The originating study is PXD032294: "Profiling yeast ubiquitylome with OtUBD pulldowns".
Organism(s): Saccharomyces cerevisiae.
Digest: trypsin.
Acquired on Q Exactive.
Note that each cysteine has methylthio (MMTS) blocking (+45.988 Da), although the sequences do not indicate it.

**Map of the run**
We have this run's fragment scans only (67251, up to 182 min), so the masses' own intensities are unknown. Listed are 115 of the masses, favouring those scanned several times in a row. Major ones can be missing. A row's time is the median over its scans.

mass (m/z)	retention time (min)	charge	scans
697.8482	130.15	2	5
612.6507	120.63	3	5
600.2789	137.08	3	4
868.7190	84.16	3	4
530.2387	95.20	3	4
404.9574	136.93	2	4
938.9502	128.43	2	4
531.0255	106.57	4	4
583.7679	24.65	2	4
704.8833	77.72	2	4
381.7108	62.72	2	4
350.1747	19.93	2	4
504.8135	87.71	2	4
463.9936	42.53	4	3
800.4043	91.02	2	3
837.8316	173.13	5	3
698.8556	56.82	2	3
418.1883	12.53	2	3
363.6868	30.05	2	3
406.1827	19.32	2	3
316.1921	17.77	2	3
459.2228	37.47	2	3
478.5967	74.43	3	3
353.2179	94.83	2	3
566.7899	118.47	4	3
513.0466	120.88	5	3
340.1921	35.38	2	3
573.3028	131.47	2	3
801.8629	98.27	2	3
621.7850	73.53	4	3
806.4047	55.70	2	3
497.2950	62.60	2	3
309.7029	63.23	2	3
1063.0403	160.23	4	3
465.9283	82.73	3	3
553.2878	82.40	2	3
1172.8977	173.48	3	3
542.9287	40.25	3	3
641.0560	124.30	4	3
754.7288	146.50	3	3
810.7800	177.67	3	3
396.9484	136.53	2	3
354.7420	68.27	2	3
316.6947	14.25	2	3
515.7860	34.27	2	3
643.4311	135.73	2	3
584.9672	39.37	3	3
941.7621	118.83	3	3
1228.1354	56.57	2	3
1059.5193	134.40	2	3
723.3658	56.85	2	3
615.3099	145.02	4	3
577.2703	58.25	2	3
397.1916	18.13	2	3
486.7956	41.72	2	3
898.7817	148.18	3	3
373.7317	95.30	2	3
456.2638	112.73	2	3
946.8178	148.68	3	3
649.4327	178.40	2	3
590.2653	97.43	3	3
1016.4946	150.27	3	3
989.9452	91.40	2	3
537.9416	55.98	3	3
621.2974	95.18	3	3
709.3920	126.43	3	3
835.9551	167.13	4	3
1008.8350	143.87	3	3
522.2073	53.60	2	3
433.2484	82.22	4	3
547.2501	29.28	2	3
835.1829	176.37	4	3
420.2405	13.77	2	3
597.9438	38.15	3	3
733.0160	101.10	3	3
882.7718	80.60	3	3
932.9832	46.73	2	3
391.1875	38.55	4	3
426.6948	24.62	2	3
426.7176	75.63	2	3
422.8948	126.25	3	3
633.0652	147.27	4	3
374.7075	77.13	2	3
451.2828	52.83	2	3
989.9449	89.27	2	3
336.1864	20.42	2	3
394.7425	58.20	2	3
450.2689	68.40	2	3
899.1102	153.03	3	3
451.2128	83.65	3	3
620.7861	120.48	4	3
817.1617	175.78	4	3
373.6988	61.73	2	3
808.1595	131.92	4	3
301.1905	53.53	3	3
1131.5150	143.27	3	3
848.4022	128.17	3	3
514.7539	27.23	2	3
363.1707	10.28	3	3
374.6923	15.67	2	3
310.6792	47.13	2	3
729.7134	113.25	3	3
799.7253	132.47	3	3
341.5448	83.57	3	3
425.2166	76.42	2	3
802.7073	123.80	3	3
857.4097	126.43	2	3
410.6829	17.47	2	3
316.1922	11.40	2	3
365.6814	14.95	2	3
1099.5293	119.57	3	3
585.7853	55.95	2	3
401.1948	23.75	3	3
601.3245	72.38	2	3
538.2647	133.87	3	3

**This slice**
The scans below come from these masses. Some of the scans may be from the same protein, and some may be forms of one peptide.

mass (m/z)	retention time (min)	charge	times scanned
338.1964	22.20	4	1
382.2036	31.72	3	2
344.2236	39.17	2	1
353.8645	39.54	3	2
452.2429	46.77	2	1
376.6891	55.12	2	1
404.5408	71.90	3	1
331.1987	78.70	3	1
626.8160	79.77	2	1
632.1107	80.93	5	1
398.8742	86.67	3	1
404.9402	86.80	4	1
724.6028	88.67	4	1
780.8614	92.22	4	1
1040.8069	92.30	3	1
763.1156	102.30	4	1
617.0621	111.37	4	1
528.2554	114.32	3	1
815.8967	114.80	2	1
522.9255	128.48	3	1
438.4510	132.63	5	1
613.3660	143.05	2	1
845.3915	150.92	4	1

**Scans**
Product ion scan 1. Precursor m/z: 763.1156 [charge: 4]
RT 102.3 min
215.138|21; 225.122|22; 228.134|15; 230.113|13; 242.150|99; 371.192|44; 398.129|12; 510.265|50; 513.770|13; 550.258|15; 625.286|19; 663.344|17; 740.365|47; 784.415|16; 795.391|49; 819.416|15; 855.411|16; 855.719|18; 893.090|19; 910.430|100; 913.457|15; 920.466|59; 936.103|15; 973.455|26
Proposed sequence: unknown

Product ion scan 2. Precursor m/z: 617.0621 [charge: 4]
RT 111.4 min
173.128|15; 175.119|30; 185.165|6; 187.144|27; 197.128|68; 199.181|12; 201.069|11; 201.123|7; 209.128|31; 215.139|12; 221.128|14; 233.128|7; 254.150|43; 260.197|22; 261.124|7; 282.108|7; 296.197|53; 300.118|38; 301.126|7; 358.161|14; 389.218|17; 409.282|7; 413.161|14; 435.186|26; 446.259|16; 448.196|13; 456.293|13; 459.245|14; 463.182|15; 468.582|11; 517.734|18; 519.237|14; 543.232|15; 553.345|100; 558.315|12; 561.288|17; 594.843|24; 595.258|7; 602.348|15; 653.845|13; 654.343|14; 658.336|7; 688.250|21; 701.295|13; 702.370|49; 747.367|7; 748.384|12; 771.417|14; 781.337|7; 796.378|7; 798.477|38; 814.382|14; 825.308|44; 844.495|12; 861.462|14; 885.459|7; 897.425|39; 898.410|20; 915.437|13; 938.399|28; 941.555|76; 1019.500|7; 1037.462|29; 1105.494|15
Proposed sequence: GGQYHGTLTFPSDYPYKPPAIR
Est. probability: 0.99
Assignments: y1 175.119; internal PSD-H2O 282.108; internal PSD 300.118; internal PYK 389.218; y4 456.293; internal PSDY 463.182; y12^3+ 468.582; b5 543.232; y5 553.345; y11^2+ 653.845; y11^2+ 13C 654.343; b7 701.295; y12^2+ 702.370; b8-H2O 796.378; b8 814.382; y7 844.495; b9-H2O 897.425; b9-NH3 898.410; b9 915.437; y8 941.555

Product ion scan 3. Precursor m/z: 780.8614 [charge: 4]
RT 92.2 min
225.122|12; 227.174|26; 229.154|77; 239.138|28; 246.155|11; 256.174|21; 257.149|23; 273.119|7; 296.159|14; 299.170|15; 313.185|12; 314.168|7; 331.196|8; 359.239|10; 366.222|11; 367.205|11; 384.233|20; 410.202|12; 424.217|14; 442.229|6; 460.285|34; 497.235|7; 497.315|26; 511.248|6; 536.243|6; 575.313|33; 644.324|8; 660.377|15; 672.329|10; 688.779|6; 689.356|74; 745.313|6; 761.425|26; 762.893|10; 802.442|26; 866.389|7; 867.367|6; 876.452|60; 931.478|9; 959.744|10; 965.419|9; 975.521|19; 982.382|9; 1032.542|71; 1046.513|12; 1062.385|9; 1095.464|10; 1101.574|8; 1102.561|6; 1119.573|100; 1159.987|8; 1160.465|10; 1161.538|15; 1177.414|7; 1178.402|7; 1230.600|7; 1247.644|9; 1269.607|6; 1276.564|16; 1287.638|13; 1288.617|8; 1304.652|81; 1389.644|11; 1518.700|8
Proposed sequence: LIESETNRDDDDKAELDDDELNDTLAR
Est. probability: 0.99
Assignments: b2 227.174; y2 246.155; internal AEL-H2O 296.159; internal AEL 314.168; y3 359.239; y4 460.285; y5 575.313; y6-NH3 672.329; y6 689.356; y7 802.442; b15^2+ 866.389; y8 931.478; y25^3+ 965.419; y9 1046.513; b19^2+ 1095.464; b20^2+ 1159.987; y10 1161.538; y11 1276.564; y12 1389.644; y13 1518.700

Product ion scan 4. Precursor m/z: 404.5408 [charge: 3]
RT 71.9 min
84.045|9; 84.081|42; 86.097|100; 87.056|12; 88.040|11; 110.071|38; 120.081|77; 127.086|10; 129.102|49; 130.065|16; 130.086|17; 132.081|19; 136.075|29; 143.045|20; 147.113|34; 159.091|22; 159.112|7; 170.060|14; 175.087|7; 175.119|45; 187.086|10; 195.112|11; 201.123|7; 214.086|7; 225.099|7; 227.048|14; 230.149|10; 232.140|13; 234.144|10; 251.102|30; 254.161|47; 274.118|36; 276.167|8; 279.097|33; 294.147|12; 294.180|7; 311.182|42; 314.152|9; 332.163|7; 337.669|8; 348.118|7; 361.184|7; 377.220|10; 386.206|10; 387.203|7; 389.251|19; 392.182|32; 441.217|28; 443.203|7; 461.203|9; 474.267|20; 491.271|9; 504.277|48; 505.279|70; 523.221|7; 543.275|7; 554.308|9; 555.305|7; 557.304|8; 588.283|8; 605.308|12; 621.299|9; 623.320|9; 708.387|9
Proposed sequence: RPGPTNFFM[Oxidation]K isolated at M+1
Est. probability: 0.99
Assignments: K-NH3 immonium 84.081; N immonium 87.056; F immonium 120.081; y1-H2O 129.102; y1-NH3 130.086; y1 147.113; y2-CH4SO 230.149; b2 254.161; y2 294.147; b3 311.182; y3-CH4SO 377.220; y3 441.217; b5-H2O 491.271; y4 588.283; b6-H2O 605.308; b6 623.320

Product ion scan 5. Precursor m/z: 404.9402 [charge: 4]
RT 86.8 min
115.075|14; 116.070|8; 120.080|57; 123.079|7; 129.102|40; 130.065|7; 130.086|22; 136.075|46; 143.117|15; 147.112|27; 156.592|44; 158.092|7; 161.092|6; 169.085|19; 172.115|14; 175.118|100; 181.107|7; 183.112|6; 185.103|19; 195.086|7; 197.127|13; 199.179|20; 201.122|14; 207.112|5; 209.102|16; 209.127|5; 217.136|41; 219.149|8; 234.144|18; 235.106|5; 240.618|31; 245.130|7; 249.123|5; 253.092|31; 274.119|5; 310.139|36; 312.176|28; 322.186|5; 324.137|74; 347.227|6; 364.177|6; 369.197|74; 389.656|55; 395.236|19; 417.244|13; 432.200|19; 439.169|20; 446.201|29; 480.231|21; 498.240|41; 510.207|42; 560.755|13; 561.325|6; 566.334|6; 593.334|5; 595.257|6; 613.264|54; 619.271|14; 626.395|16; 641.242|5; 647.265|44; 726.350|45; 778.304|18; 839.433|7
Proposed sequence: HDWAHMIIDEGHR
Est. probability: 0.99
Assignments: y2^2+ 156.592; y1-NH3 158.092; y1 175.118; internal AH-CO 181.107; y3^2+ 185.103; internal GH 195.086; internal AH 209.102; internal MI-CO 217.136; y4-H2O^2+ 240.618; internal MI 245.130; b2 253.092; y2 312.176; b5^2+ 324.137; y3 369.197; b6^2+ 389.656; b3 439.169; b7^2+ 446.201; y4-H2O 480.231; y4 498.240; b4 510.207; y5-H2O 595.257; y5 613.264; a5 619.271; b5 647.265; y6 726.350; b6 778.304; y7 839.433

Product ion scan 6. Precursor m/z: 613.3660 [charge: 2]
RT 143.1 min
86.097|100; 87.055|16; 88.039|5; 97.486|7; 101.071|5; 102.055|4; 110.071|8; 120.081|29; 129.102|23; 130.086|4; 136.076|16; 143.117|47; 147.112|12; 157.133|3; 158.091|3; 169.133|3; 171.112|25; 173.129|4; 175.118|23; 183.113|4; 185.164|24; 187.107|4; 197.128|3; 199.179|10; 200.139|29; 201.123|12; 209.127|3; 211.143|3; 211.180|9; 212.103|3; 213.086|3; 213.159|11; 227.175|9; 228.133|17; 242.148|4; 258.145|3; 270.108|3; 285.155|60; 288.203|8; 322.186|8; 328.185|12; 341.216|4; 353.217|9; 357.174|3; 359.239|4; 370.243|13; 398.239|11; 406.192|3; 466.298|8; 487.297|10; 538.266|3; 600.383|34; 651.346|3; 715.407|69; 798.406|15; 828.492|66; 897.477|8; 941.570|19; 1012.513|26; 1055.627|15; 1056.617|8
Proposed sequence: GINLIDLQALR
Est. probability: 0.99
Assignments: L/I immonium 86.097; N immonium 87.055; D immonium 88.039; Q immonium 101.071; a2 143.117; y1-NH3 158.091; b2 171.112; y1 175.118; internal LI-CO 199.179; internal IN-CO 200.139; internal LI 227.175; internal IN 228.133; internal LQ 242.148; b3 285.155; y2 288.203; internal INL 341.216; internal DLQ 357.174; y3 359.239; a4 370.243; b4 398.239; y4 487.297; y5 600.383; y6 715.407; y7 828.492; y8 941.570; y9 1055.627

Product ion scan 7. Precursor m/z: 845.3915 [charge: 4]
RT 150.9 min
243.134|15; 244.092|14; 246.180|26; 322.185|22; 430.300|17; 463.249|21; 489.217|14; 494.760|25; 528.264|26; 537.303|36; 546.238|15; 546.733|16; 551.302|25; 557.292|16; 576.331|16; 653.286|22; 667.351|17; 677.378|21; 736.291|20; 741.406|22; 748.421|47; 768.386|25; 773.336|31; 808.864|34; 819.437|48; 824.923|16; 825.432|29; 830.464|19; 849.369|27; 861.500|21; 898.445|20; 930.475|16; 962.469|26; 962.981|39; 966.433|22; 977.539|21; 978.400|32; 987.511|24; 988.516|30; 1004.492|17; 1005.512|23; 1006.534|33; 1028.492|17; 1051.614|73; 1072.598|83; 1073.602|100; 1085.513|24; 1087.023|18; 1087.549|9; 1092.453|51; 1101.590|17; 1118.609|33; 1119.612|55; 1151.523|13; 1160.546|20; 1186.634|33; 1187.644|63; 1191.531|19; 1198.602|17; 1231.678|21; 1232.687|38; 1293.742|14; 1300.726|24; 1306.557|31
Proposed sequence: QGSDIDHLEN[Deamidated]VDMGAM[Oxidation]ISDNRFDELEALVK
Est. probability: 0.45
Other candidates: Q[Deamidated]GSDIDHLENVDMGAM[Oxidation]ISDNRFDELEALVK 0.40; QGSDIDHLENVDMGAM[Oxidation]ISDNRFDELEALVK isolated at M+1 0.05
Either deamidation, or the instrument picked a heavier isotope.
Assignments (best match): y2 246.180; y4 430.300; b9-H2O^2+ 489.217; b10-H2O^2+ 546.733; y11^2+ 667.351; b7-NH3 736.291; y13^2+ 768.386; y14^2+ 824.923; y14^2+ 13C 825.432; b8-NH3 849.369; y15^2+ 898.445; y17-CH4SO^2+ 930.475; y17^2+ 962.469; b9-NH3 978.400; y19^2+ 1085.513; b10-H2O 1092.453; b11-H2O 1191.531; b12-H2O 1306.557

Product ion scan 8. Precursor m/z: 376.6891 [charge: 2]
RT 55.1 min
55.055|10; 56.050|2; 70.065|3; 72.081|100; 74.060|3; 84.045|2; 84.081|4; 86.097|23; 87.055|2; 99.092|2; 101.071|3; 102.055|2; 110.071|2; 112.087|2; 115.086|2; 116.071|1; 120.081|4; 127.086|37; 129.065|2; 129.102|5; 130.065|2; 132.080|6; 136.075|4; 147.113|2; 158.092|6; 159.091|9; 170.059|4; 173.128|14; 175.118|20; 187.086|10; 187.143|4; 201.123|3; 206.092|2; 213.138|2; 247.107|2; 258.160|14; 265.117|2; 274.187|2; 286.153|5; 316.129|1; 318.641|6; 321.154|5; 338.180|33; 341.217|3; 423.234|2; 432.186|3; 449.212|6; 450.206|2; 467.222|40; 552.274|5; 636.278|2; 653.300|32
Proposed sequence: no confident match

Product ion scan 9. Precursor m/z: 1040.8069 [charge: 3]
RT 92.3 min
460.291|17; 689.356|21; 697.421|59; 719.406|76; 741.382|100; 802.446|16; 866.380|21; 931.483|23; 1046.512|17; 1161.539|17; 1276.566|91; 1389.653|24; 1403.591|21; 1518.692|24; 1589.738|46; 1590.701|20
Same neutral mass as scan 3, in a different charge state and at about the same time. Recurring here: scan 3's y6, y7, y8, y9, y10, y11, y12 and y13.
Proposed sequence: LIESETNRDDDDKAELDDDELNDTLAR
Est. probability: 0.90
Assignments: y4 460.291; y6 689.356; y7 802.446; b15^2+ 866.380; y8 931.483; y9 1046.512; y10 1161.539; y11 1276.566; y12 1389.653; b12 1403.591; y13 1518.692; y14 1589.738

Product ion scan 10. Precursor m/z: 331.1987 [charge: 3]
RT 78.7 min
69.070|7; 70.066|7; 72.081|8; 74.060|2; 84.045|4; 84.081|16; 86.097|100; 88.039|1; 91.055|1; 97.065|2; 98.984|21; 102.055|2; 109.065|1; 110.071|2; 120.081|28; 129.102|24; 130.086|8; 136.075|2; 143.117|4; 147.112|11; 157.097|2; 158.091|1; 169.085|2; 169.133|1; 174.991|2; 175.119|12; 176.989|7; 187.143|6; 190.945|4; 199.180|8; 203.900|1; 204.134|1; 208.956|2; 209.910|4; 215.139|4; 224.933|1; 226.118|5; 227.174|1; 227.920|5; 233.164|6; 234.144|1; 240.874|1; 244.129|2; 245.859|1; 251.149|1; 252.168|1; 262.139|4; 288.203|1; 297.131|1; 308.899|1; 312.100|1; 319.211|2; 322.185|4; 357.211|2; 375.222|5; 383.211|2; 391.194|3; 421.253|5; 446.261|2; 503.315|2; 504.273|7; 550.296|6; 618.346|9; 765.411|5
Proposed sequence: ILFDKIDK
Est. probability: 0.99
Assignments: y1^2+ 74.060; K-NH3 immonium 84.081; L/I immonium 86.097; D immonium 88.039; F immonium 120.081; y1-H2O 129.102; y1-NH3 130.086; y1 147.112; a2 199.180; b2 227.174; y2-H2O 244.129; y4^2+ 252.168; y2 262.139; y3-H2O 357.211; y3 375.222; y6^2+ 383.211; internal FDK 391.194; y4 503.315; y5 618.346; y6 765.411

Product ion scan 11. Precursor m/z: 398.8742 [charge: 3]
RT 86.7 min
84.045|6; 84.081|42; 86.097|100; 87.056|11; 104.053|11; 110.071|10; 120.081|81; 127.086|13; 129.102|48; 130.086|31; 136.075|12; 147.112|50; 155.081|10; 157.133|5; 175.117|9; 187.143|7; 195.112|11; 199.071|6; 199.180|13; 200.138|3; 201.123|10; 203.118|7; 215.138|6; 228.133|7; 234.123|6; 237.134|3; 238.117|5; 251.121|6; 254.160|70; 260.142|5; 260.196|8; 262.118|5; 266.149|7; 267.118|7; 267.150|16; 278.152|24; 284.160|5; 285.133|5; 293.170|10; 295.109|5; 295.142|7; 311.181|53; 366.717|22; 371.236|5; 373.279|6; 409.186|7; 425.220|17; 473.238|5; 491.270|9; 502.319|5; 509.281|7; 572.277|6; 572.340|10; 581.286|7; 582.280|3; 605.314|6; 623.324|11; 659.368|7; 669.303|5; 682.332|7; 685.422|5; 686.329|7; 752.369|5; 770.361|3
Proposed sequence: RPGPTNFFMK
Est. probability: 0.99
Assignments: K-NH3 immonium 84.081; N immonium 87.056; M immonium 104.053; F immonium 120.081; internal PG-CO 127.086; y1-H2O 129.102; y1-NH3 130.086; y1 147.112; internal PG 155.081; internal NF-CO 234.123; b2-NH3 237.134; b2 254.160; y2-H2O 260.142; internal NF 262.118; internal FF-CO 267.150; y2 278.152; b3-H2O 293.170; internal FF 295.142; b3 311.181; internal NFF 409.186; y3 425.220; b5-H2O 491.270; b5 509.281; b6-H2O 605.314; b6 623.324; y5-NH3 669.303; y5 686.329

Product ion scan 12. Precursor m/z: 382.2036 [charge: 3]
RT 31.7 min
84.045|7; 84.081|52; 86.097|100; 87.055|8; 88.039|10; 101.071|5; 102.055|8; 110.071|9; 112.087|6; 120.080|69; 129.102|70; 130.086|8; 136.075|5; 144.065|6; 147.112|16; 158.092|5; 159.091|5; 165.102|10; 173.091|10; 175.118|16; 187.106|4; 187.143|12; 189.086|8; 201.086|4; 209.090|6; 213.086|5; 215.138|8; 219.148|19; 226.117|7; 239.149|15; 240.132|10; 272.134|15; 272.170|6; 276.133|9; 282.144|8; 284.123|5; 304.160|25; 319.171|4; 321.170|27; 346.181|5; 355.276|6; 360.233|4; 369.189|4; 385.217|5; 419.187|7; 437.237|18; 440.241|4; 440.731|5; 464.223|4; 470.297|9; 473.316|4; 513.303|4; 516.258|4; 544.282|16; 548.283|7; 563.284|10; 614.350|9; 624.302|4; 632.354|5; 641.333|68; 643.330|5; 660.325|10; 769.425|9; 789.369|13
Proposed sequence: INKEQIDER
Est. probability: 0.99
Assignments: E-H2O immonium 84.045; K-NH3 immonium 84.081; L/I immonium 86.097; N immonium 87.055; D immonium 88.039; Q immonium 101.071; E immonium 102.055; R-NH3 immonium 112.087; y1-NH3 158.092; y1 175.118; y2 304.160; y3 419.187; y8^2+ 516.258; y5 660.325; y6 789.369

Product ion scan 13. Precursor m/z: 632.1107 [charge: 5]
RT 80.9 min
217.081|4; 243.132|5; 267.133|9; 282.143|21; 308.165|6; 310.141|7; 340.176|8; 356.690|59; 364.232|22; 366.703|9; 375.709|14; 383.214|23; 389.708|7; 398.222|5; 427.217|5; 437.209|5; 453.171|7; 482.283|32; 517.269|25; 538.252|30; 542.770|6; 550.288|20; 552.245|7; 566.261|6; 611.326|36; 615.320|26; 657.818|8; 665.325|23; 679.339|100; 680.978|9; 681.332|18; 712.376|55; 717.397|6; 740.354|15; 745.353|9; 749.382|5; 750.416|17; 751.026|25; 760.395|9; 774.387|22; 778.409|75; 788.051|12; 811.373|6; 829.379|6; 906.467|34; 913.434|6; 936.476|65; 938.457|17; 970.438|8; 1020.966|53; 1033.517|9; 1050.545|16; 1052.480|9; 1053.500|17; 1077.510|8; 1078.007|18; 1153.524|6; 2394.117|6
Proposed sequence: ILHGEEVQPITDEEREKTDYYEVAHR
Est. probability: 0.99
Assignments: internal TD 217.081; b6^2+ 340.176; b3 364.232; y3 383.214; b7^2+ 389.708; internal PITD 427.217; internal HGEE 453.171; y4 482.283; y5 611.326; b6 679.339; y16^3+ 680.978; a7 750.416; y18^3+ 751.026; b7-H2O 760.395; y6 774.387; b7 778.409; b8 906.467; b16^2+ 938.457; y15^2+ 970.438; y16^2+ 1020.966; y8 1052.480; y17^2+ 1077.510; y17^2+ 13C 1078.007; y9 1153.524

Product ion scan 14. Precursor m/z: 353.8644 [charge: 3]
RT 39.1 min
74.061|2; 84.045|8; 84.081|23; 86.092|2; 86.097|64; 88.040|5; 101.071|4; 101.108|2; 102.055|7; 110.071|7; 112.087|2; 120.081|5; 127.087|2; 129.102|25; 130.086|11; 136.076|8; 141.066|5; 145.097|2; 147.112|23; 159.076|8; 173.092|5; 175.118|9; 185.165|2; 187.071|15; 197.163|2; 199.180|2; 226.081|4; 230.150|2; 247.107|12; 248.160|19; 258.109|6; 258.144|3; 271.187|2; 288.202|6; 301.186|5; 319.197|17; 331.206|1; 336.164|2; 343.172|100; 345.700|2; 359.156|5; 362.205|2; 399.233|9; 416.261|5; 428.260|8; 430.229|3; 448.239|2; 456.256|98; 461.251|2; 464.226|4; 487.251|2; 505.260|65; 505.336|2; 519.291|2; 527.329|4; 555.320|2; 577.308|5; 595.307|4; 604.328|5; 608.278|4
Proposed sequence: RADLVGEATK
Est. probability: 0.99
Assignments: y1^2+ 74.061; E-H2O immonium 84.045; K-NH3 immonium 84.081; L/I immonium 86.097; D immonium 88.040; K immonium 101.108; E immonium 102.055; R-NH3 immonium 112.087; y1-H2O 129.102; y1-NH3 130.086; internal AT-CO 145.097; y1 147.112; internal AD-CO 159.076; internal AT 173.092; internal AD 187.071; y2-H2O 230.150; y2 248.160; internal GEA 258.109; y3-H2O 301.186; y3 319.197; b3 343.172; internal GEAT 359.156; a4 428.260; y4-H2O 430.229; y4 448.239; b4 456.256; y5-H2O 487.251; y5 505.260; a5 527.329; b5 555.320; y6 604.328

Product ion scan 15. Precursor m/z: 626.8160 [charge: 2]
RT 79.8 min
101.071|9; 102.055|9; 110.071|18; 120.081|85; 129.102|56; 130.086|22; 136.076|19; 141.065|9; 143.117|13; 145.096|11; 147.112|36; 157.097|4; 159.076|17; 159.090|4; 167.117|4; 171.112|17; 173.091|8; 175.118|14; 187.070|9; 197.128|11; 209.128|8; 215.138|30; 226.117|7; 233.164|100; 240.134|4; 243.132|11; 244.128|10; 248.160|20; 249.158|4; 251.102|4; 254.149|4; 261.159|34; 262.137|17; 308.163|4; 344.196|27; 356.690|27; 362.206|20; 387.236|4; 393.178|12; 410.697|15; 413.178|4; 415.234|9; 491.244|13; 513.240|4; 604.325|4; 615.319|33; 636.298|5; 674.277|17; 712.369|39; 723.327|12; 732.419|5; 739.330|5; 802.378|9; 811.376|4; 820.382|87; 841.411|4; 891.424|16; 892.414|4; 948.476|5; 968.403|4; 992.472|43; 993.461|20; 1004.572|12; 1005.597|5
Proposed sequence: FITAPSGSVMDK
Est. probability: 0.99
Assignments: F immonium 120.081; y1-H2O 129.102; y1-NH3 130.086; internal TA-CO 145.096; y1 147.112; internal TA 173.091; internal IT-H2O 197.128; internal IT 215.138; a2 233.164; y2-H2O 244.128; b2 261.159; y2 262.137; b3-H2O 344.196; b3 362.206; y3 393.178; y8^2+ 410.697; b4-H2O 415.234; y6 636.298; y7 723.327; y8-H2O 802.378; y8 820.382; y9 891.424; y10 992.472

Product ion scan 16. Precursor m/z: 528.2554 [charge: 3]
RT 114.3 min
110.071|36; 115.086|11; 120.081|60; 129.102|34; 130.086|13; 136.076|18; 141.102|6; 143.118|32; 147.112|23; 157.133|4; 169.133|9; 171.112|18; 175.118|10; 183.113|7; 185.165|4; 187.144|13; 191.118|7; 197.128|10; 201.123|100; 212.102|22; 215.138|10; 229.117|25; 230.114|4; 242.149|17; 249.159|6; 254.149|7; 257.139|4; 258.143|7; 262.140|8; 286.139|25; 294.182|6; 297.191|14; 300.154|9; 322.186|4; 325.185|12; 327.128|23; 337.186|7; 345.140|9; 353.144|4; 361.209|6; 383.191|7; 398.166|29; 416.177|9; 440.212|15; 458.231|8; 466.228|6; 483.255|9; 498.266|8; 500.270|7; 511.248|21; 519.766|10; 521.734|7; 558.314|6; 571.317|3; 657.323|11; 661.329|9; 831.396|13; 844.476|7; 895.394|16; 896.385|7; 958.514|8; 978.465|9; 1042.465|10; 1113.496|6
Proposed sequence: DLGIAAFSM[Oxidation]YHVDK
Est. probability: 0.99
Assignments: H immonium 110.071; F immonium 120.081; y1-H2O 129.102; y1-NH3 130.086; Y immonium 136.076; internal LG-CO 143.118; y1 147.112; internal LG 171.112; a2 201.123; b2 229.117; internal GIA 242.149; a3 258.143; y2 262.140; b3 286.139; y3 361.209; y4 498.266; y8^2+ 521.734; y5 661.329; y7-CH4SO 831.396; y7 895.394; y8-CH4SO 978.465; y8 1042.465; y9 1113.496

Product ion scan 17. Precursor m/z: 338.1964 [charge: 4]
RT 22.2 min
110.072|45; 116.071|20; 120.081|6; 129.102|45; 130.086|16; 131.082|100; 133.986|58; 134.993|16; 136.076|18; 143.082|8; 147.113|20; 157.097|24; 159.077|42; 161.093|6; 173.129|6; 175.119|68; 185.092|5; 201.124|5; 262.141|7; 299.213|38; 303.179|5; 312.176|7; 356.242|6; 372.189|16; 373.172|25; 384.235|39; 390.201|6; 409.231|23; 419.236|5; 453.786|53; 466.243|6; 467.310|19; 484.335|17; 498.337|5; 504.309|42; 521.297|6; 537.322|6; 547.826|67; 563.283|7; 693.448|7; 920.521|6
Proposed sequence: SAPSTGGVK[Dimethyl]KPHR
Est. probability: 0.70
Other candidates: SAPSTGGVKK[Dimethyl]PHR 0.15
Positional isomers that this scan does not fully resolve.
Assignments (best match): H immonium 110.072; internal GV-CO 129.102; a2 131.082; internal GV 157.097; b2 159.077; y1 175.119; internal PS 185.092; y2 312.176; y3 409.231; y8^2+ 453.786; y9^2+ 504.309; y4 537.322; y10^2+ 547.826; y5 693.448

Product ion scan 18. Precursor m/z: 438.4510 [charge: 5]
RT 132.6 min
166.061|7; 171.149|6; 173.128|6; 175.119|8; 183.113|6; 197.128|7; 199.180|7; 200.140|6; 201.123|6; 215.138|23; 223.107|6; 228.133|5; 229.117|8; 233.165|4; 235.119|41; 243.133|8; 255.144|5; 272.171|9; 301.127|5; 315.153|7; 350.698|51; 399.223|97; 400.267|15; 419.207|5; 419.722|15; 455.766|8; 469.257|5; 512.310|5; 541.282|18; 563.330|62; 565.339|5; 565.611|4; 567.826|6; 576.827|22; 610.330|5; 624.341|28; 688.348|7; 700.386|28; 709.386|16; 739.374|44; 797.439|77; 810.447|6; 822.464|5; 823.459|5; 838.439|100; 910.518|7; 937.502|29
Proposed sequence: VDGRLPAEVVELLPHYKPR
Est. probability: 0.99
Assignments: y1 175.119; internal EV-CO 201.123; internal EL-CO 215.138; internal EV 229.117; internal PH 235.119; internal EL 243.133; y2-NH3 255.144; y2 272.171; internal HY 301.127; y5^2+ 350.698; y6^2+ 399.223; y3 400.267; b8^2+ 419.722; y7^2+ 455.766; b9^2+ 469.257; y8^2+ 512.310; y4 563.330; y9-H2O^2+ 567.826; y9^2+ 576.827; y5 700.386; b7 709.386; y6 797.439; a8 810.447; b8 838.439; y7 910.518; b9 937.502

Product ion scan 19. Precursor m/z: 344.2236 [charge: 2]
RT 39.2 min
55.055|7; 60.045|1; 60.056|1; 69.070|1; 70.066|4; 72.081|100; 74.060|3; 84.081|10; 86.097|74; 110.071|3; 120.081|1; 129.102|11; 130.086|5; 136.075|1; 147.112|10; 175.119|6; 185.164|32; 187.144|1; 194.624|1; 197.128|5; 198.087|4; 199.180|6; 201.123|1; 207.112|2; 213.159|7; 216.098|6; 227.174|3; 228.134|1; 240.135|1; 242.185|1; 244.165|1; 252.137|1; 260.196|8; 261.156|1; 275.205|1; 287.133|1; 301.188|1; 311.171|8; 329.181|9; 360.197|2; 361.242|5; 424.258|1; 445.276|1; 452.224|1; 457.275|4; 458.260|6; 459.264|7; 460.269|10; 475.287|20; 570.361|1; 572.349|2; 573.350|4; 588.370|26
Proposed sequence: VLIASGK
Est. probability: 0.65
Other candidates: something else 0.35
Assignments: S immonium 60.045; V immonium 72.081; K-NH3 immonium 84.081; L/I immonium 86.097; y1-H2O 129.102; y1-NH3 130.086; y1 147.112; a2 185.164; internal ASG-H2O 198.087; internal LI-CO 199.180; b2 213.159; internal ASG 216.098; internal LI 227.174; internal IASG 329.181; y5-H2O 457.275; y5-NH3 458.260; y5 475.287; y6-H2O 570.361; y6 588.370

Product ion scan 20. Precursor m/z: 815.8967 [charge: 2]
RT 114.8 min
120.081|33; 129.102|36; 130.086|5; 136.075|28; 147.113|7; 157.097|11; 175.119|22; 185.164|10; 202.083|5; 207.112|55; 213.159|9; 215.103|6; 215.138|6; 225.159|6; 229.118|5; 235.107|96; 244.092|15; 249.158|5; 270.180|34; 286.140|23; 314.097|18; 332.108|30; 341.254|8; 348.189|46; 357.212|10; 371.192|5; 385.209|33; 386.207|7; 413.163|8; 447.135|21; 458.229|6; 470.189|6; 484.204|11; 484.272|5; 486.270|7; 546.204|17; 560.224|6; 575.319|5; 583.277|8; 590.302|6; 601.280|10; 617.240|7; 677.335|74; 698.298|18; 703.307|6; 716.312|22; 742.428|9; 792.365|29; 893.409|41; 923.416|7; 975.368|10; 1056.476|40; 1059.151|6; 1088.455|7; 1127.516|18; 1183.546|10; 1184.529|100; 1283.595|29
Proposed sequence: SFIVGAYTN[Deamidated]STWQR
Est. probability: 0.99
Assignments: F immonium 120.081; internal VG-CO 129.102; Y immonium 136.075; internal VG 157.097; y1 175.119; internal IV-CO 185.164; a2 207.112; internal IV 213.159; b2 235.107; internal IVG 270.180; b3 348.189; b5-H2O 486.270; b6 575.319; y4 590.302; y5 677.335; y6 792.365; y7 893.409; y8 1056.476; y9 1127.516; y10 1184.529; y11 1283.595

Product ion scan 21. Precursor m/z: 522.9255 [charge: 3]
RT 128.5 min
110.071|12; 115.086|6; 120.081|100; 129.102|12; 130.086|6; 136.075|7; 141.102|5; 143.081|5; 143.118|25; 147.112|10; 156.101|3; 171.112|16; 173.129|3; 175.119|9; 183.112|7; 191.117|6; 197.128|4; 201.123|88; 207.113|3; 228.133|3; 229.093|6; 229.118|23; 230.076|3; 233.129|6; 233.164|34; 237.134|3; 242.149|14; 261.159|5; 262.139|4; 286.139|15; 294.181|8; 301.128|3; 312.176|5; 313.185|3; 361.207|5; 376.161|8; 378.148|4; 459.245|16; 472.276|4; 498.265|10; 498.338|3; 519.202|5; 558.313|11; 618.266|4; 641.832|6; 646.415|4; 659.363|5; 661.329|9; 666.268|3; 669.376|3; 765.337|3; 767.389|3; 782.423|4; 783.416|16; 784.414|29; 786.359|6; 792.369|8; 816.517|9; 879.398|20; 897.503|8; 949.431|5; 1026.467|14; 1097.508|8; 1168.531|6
Compared with scan 16, the neutral mass is about 15.99 Da lighter. The peaks in common include scan 16's b2, b3, y1, y2, y3, y4 and y5. Shifted by that mass: that scan's y7 to 879.398, y8 to 1026.467, y9 to 1097.508.
Proposed sequence: DLGIAAFSMYHVDK
Est. probability: 0.99
Assignments: H immonium 110.071; internal AA-CO 115.086; F immonium 120.081; y1-H2O 129.102; y1-NH3 130.086; Y immonium 136.075; internal AA 143.081; internal LG-CO 143.118; y1 147.112; internal LG 171.112; a2 201.123; b2 229.118; internal HV 237.134; internal GIA 242.149; y2 262.139; b3 286.139; internal YH 301.128; internal GIAA 313.185; y3 361.207; y4 498.265; internal SMYH 519.202; y5 661.329; y6 792.369; y7 879.398; y8 1026.467; y9 1097.508; y10 1168.531

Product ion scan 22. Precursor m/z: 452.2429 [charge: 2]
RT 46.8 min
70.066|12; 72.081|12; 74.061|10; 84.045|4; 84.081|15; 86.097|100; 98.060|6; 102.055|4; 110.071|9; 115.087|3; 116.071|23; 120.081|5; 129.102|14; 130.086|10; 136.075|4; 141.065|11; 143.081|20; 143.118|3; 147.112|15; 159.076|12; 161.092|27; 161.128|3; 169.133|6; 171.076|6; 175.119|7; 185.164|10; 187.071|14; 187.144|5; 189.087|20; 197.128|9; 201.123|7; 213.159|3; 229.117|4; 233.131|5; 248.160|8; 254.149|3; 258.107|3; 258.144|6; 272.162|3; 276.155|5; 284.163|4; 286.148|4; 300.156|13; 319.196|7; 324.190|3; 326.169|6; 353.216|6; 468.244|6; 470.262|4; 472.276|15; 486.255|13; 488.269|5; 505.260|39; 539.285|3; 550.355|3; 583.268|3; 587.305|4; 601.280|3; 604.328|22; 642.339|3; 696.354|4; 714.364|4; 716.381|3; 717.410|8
Relative to scan 14, the neutral mass is about 156.10 Da lighter. The peaks in common include that scan's y1, y2, y3, y5 and y6. Shifted by that mass: that scan's b3 to 187.071 (b2 here), b4 to 300.156 (b3 here).
Proposed sequence: ADLVGEATK
Est. probability: 0.99
Assignments: V immonium 72.081; T immonium 74.061; E-H2O immonium 84.045; K-NH3 immonium 84.081; L/I immonium 86.097; E immonium 102.055; y1-H2O 129.102; y1-NH3 130.086; y1 147.112; a2 159.076; internal LV-CO 185.164; b2 187.071; internal DL-CO 201.123; internal LV 213.159; internal DL 229.117; y2 248.160; internal GEA 258.107; a3 272.162; b3 300.156; y3 319.196; y5 505.260; y6-NH3 587.305; y6 604.328; y7 717.410

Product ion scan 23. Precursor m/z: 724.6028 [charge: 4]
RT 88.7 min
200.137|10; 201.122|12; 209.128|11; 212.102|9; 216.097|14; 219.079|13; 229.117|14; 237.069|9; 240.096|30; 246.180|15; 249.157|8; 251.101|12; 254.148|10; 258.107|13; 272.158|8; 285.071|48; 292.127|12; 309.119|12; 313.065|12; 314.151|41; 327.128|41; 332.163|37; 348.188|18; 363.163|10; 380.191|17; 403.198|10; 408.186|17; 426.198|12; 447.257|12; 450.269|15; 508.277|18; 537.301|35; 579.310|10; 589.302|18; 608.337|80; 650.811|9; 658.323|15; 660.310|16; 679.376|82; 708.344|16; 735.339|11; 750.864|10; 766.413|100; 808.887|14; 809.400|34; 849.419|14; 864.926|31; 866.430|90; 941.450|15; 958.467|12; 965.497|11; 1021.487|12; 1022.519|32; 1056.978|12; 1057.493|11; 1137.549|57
Proposed sequence: MSLAPHEYKPVQTTESDNTSAASGFVK
Est. probability: 0.90
Assignments: internal SL 201.122; internal NT 216.097; b2 219.079; y2 246.180; internal SLA-H2O 254.148; internal SLA 272.158; internal SGF 292.127; b3-H2O 314.151; b3 332.163; internal ASGF 363.163; b4 403.198; y4 450.269; y5 537.301; y6 608.337; y7 679.376; y8 766.413; b19-NH3^2+ 1056.978

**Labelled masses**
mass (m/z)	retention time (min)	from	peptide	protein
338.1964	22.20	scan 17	SAPSTGGVK[Dimethyl]KPHR (site uncertain)	HHT1
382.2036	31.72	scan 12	INKEQIDER	RCL1
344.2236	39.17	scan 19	VLIASGK (uncertain)	SEC31, if the peptide is right
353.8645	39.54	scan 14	RADLVGEATK	CAR1
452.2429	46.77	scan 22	ADLVGEATK	CAR1
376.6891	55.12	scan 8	unknown	-
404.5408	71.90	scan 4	RPGPTNFFM[Oxidation]K isolated at M+1	MSC7
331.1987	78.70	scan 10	ILFDKIDK	STH1
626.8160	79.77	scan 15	FITAPSGSVMDK	ADE16
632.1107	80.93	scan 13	ILHGEEVQPITDEEREKTDYYEVAHR	STH1
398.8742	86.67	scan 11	RPGPTNFFMK	MSC7
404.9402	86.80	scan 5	HDWAHMIIDEGHR	STH1
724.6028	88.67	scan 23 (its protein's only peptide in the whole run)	MSLAPHEYKPVQTTESDNTSAASGFVK	ASK10 (rests on one peptide)
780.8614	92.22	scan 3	LIESETNRDDDDKAELDDDELNDTLAR	STH1
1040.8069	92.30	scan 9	LIESETNRDDDDKAELDDDELNDTLAR	STH1
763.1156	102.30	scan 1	unknown	-
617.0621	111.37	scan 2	GGQYHGTLTFPSDYPYKPPAIR	UBC6
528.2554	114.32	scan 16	DLGIAAFSM[Oxidation]YHVDK	CAR1
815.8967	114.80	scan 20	SFIVGAYTN[Deamidated]STWQR	MSC7
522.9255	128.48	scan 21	DLGIAAFSMYHVDK	CAR1
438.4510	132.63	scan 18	VDGRLPAEVVELLPHYKPR	SPT4
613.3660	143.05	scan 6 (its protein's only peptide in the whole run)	GINLIDLQALR	YBL086C (rests on one peptide)
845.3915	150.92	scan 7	QGSDIDHLEN[Deamidated]VDMGAM[Oxidation]ISDNRFDELEALVK (uncertain)	MSC7

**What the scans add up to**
- Scans 3, 5, 9, 10 and 13: 4 peptides of Nuclear protein STH1/NPS1 (STH1, P32597). These scans cover residues 428-453, 589-601, 961-987 and 993-1000 of its 1359 residues.
- Scans 4, 7, 11 and 20: 3 peptides of Putative aldehyde dehydrogenase-like protein YHR039C (MSC7, P38694). These scans cover residues 217-226, 420-449 and 619-632 of its 644 residues.
- Scans 14, 16, 21 and 22: 3 peptides of Arginase (CAR1, P00812). These scans cover residues 91-100 and 214-227 of its 333 residues.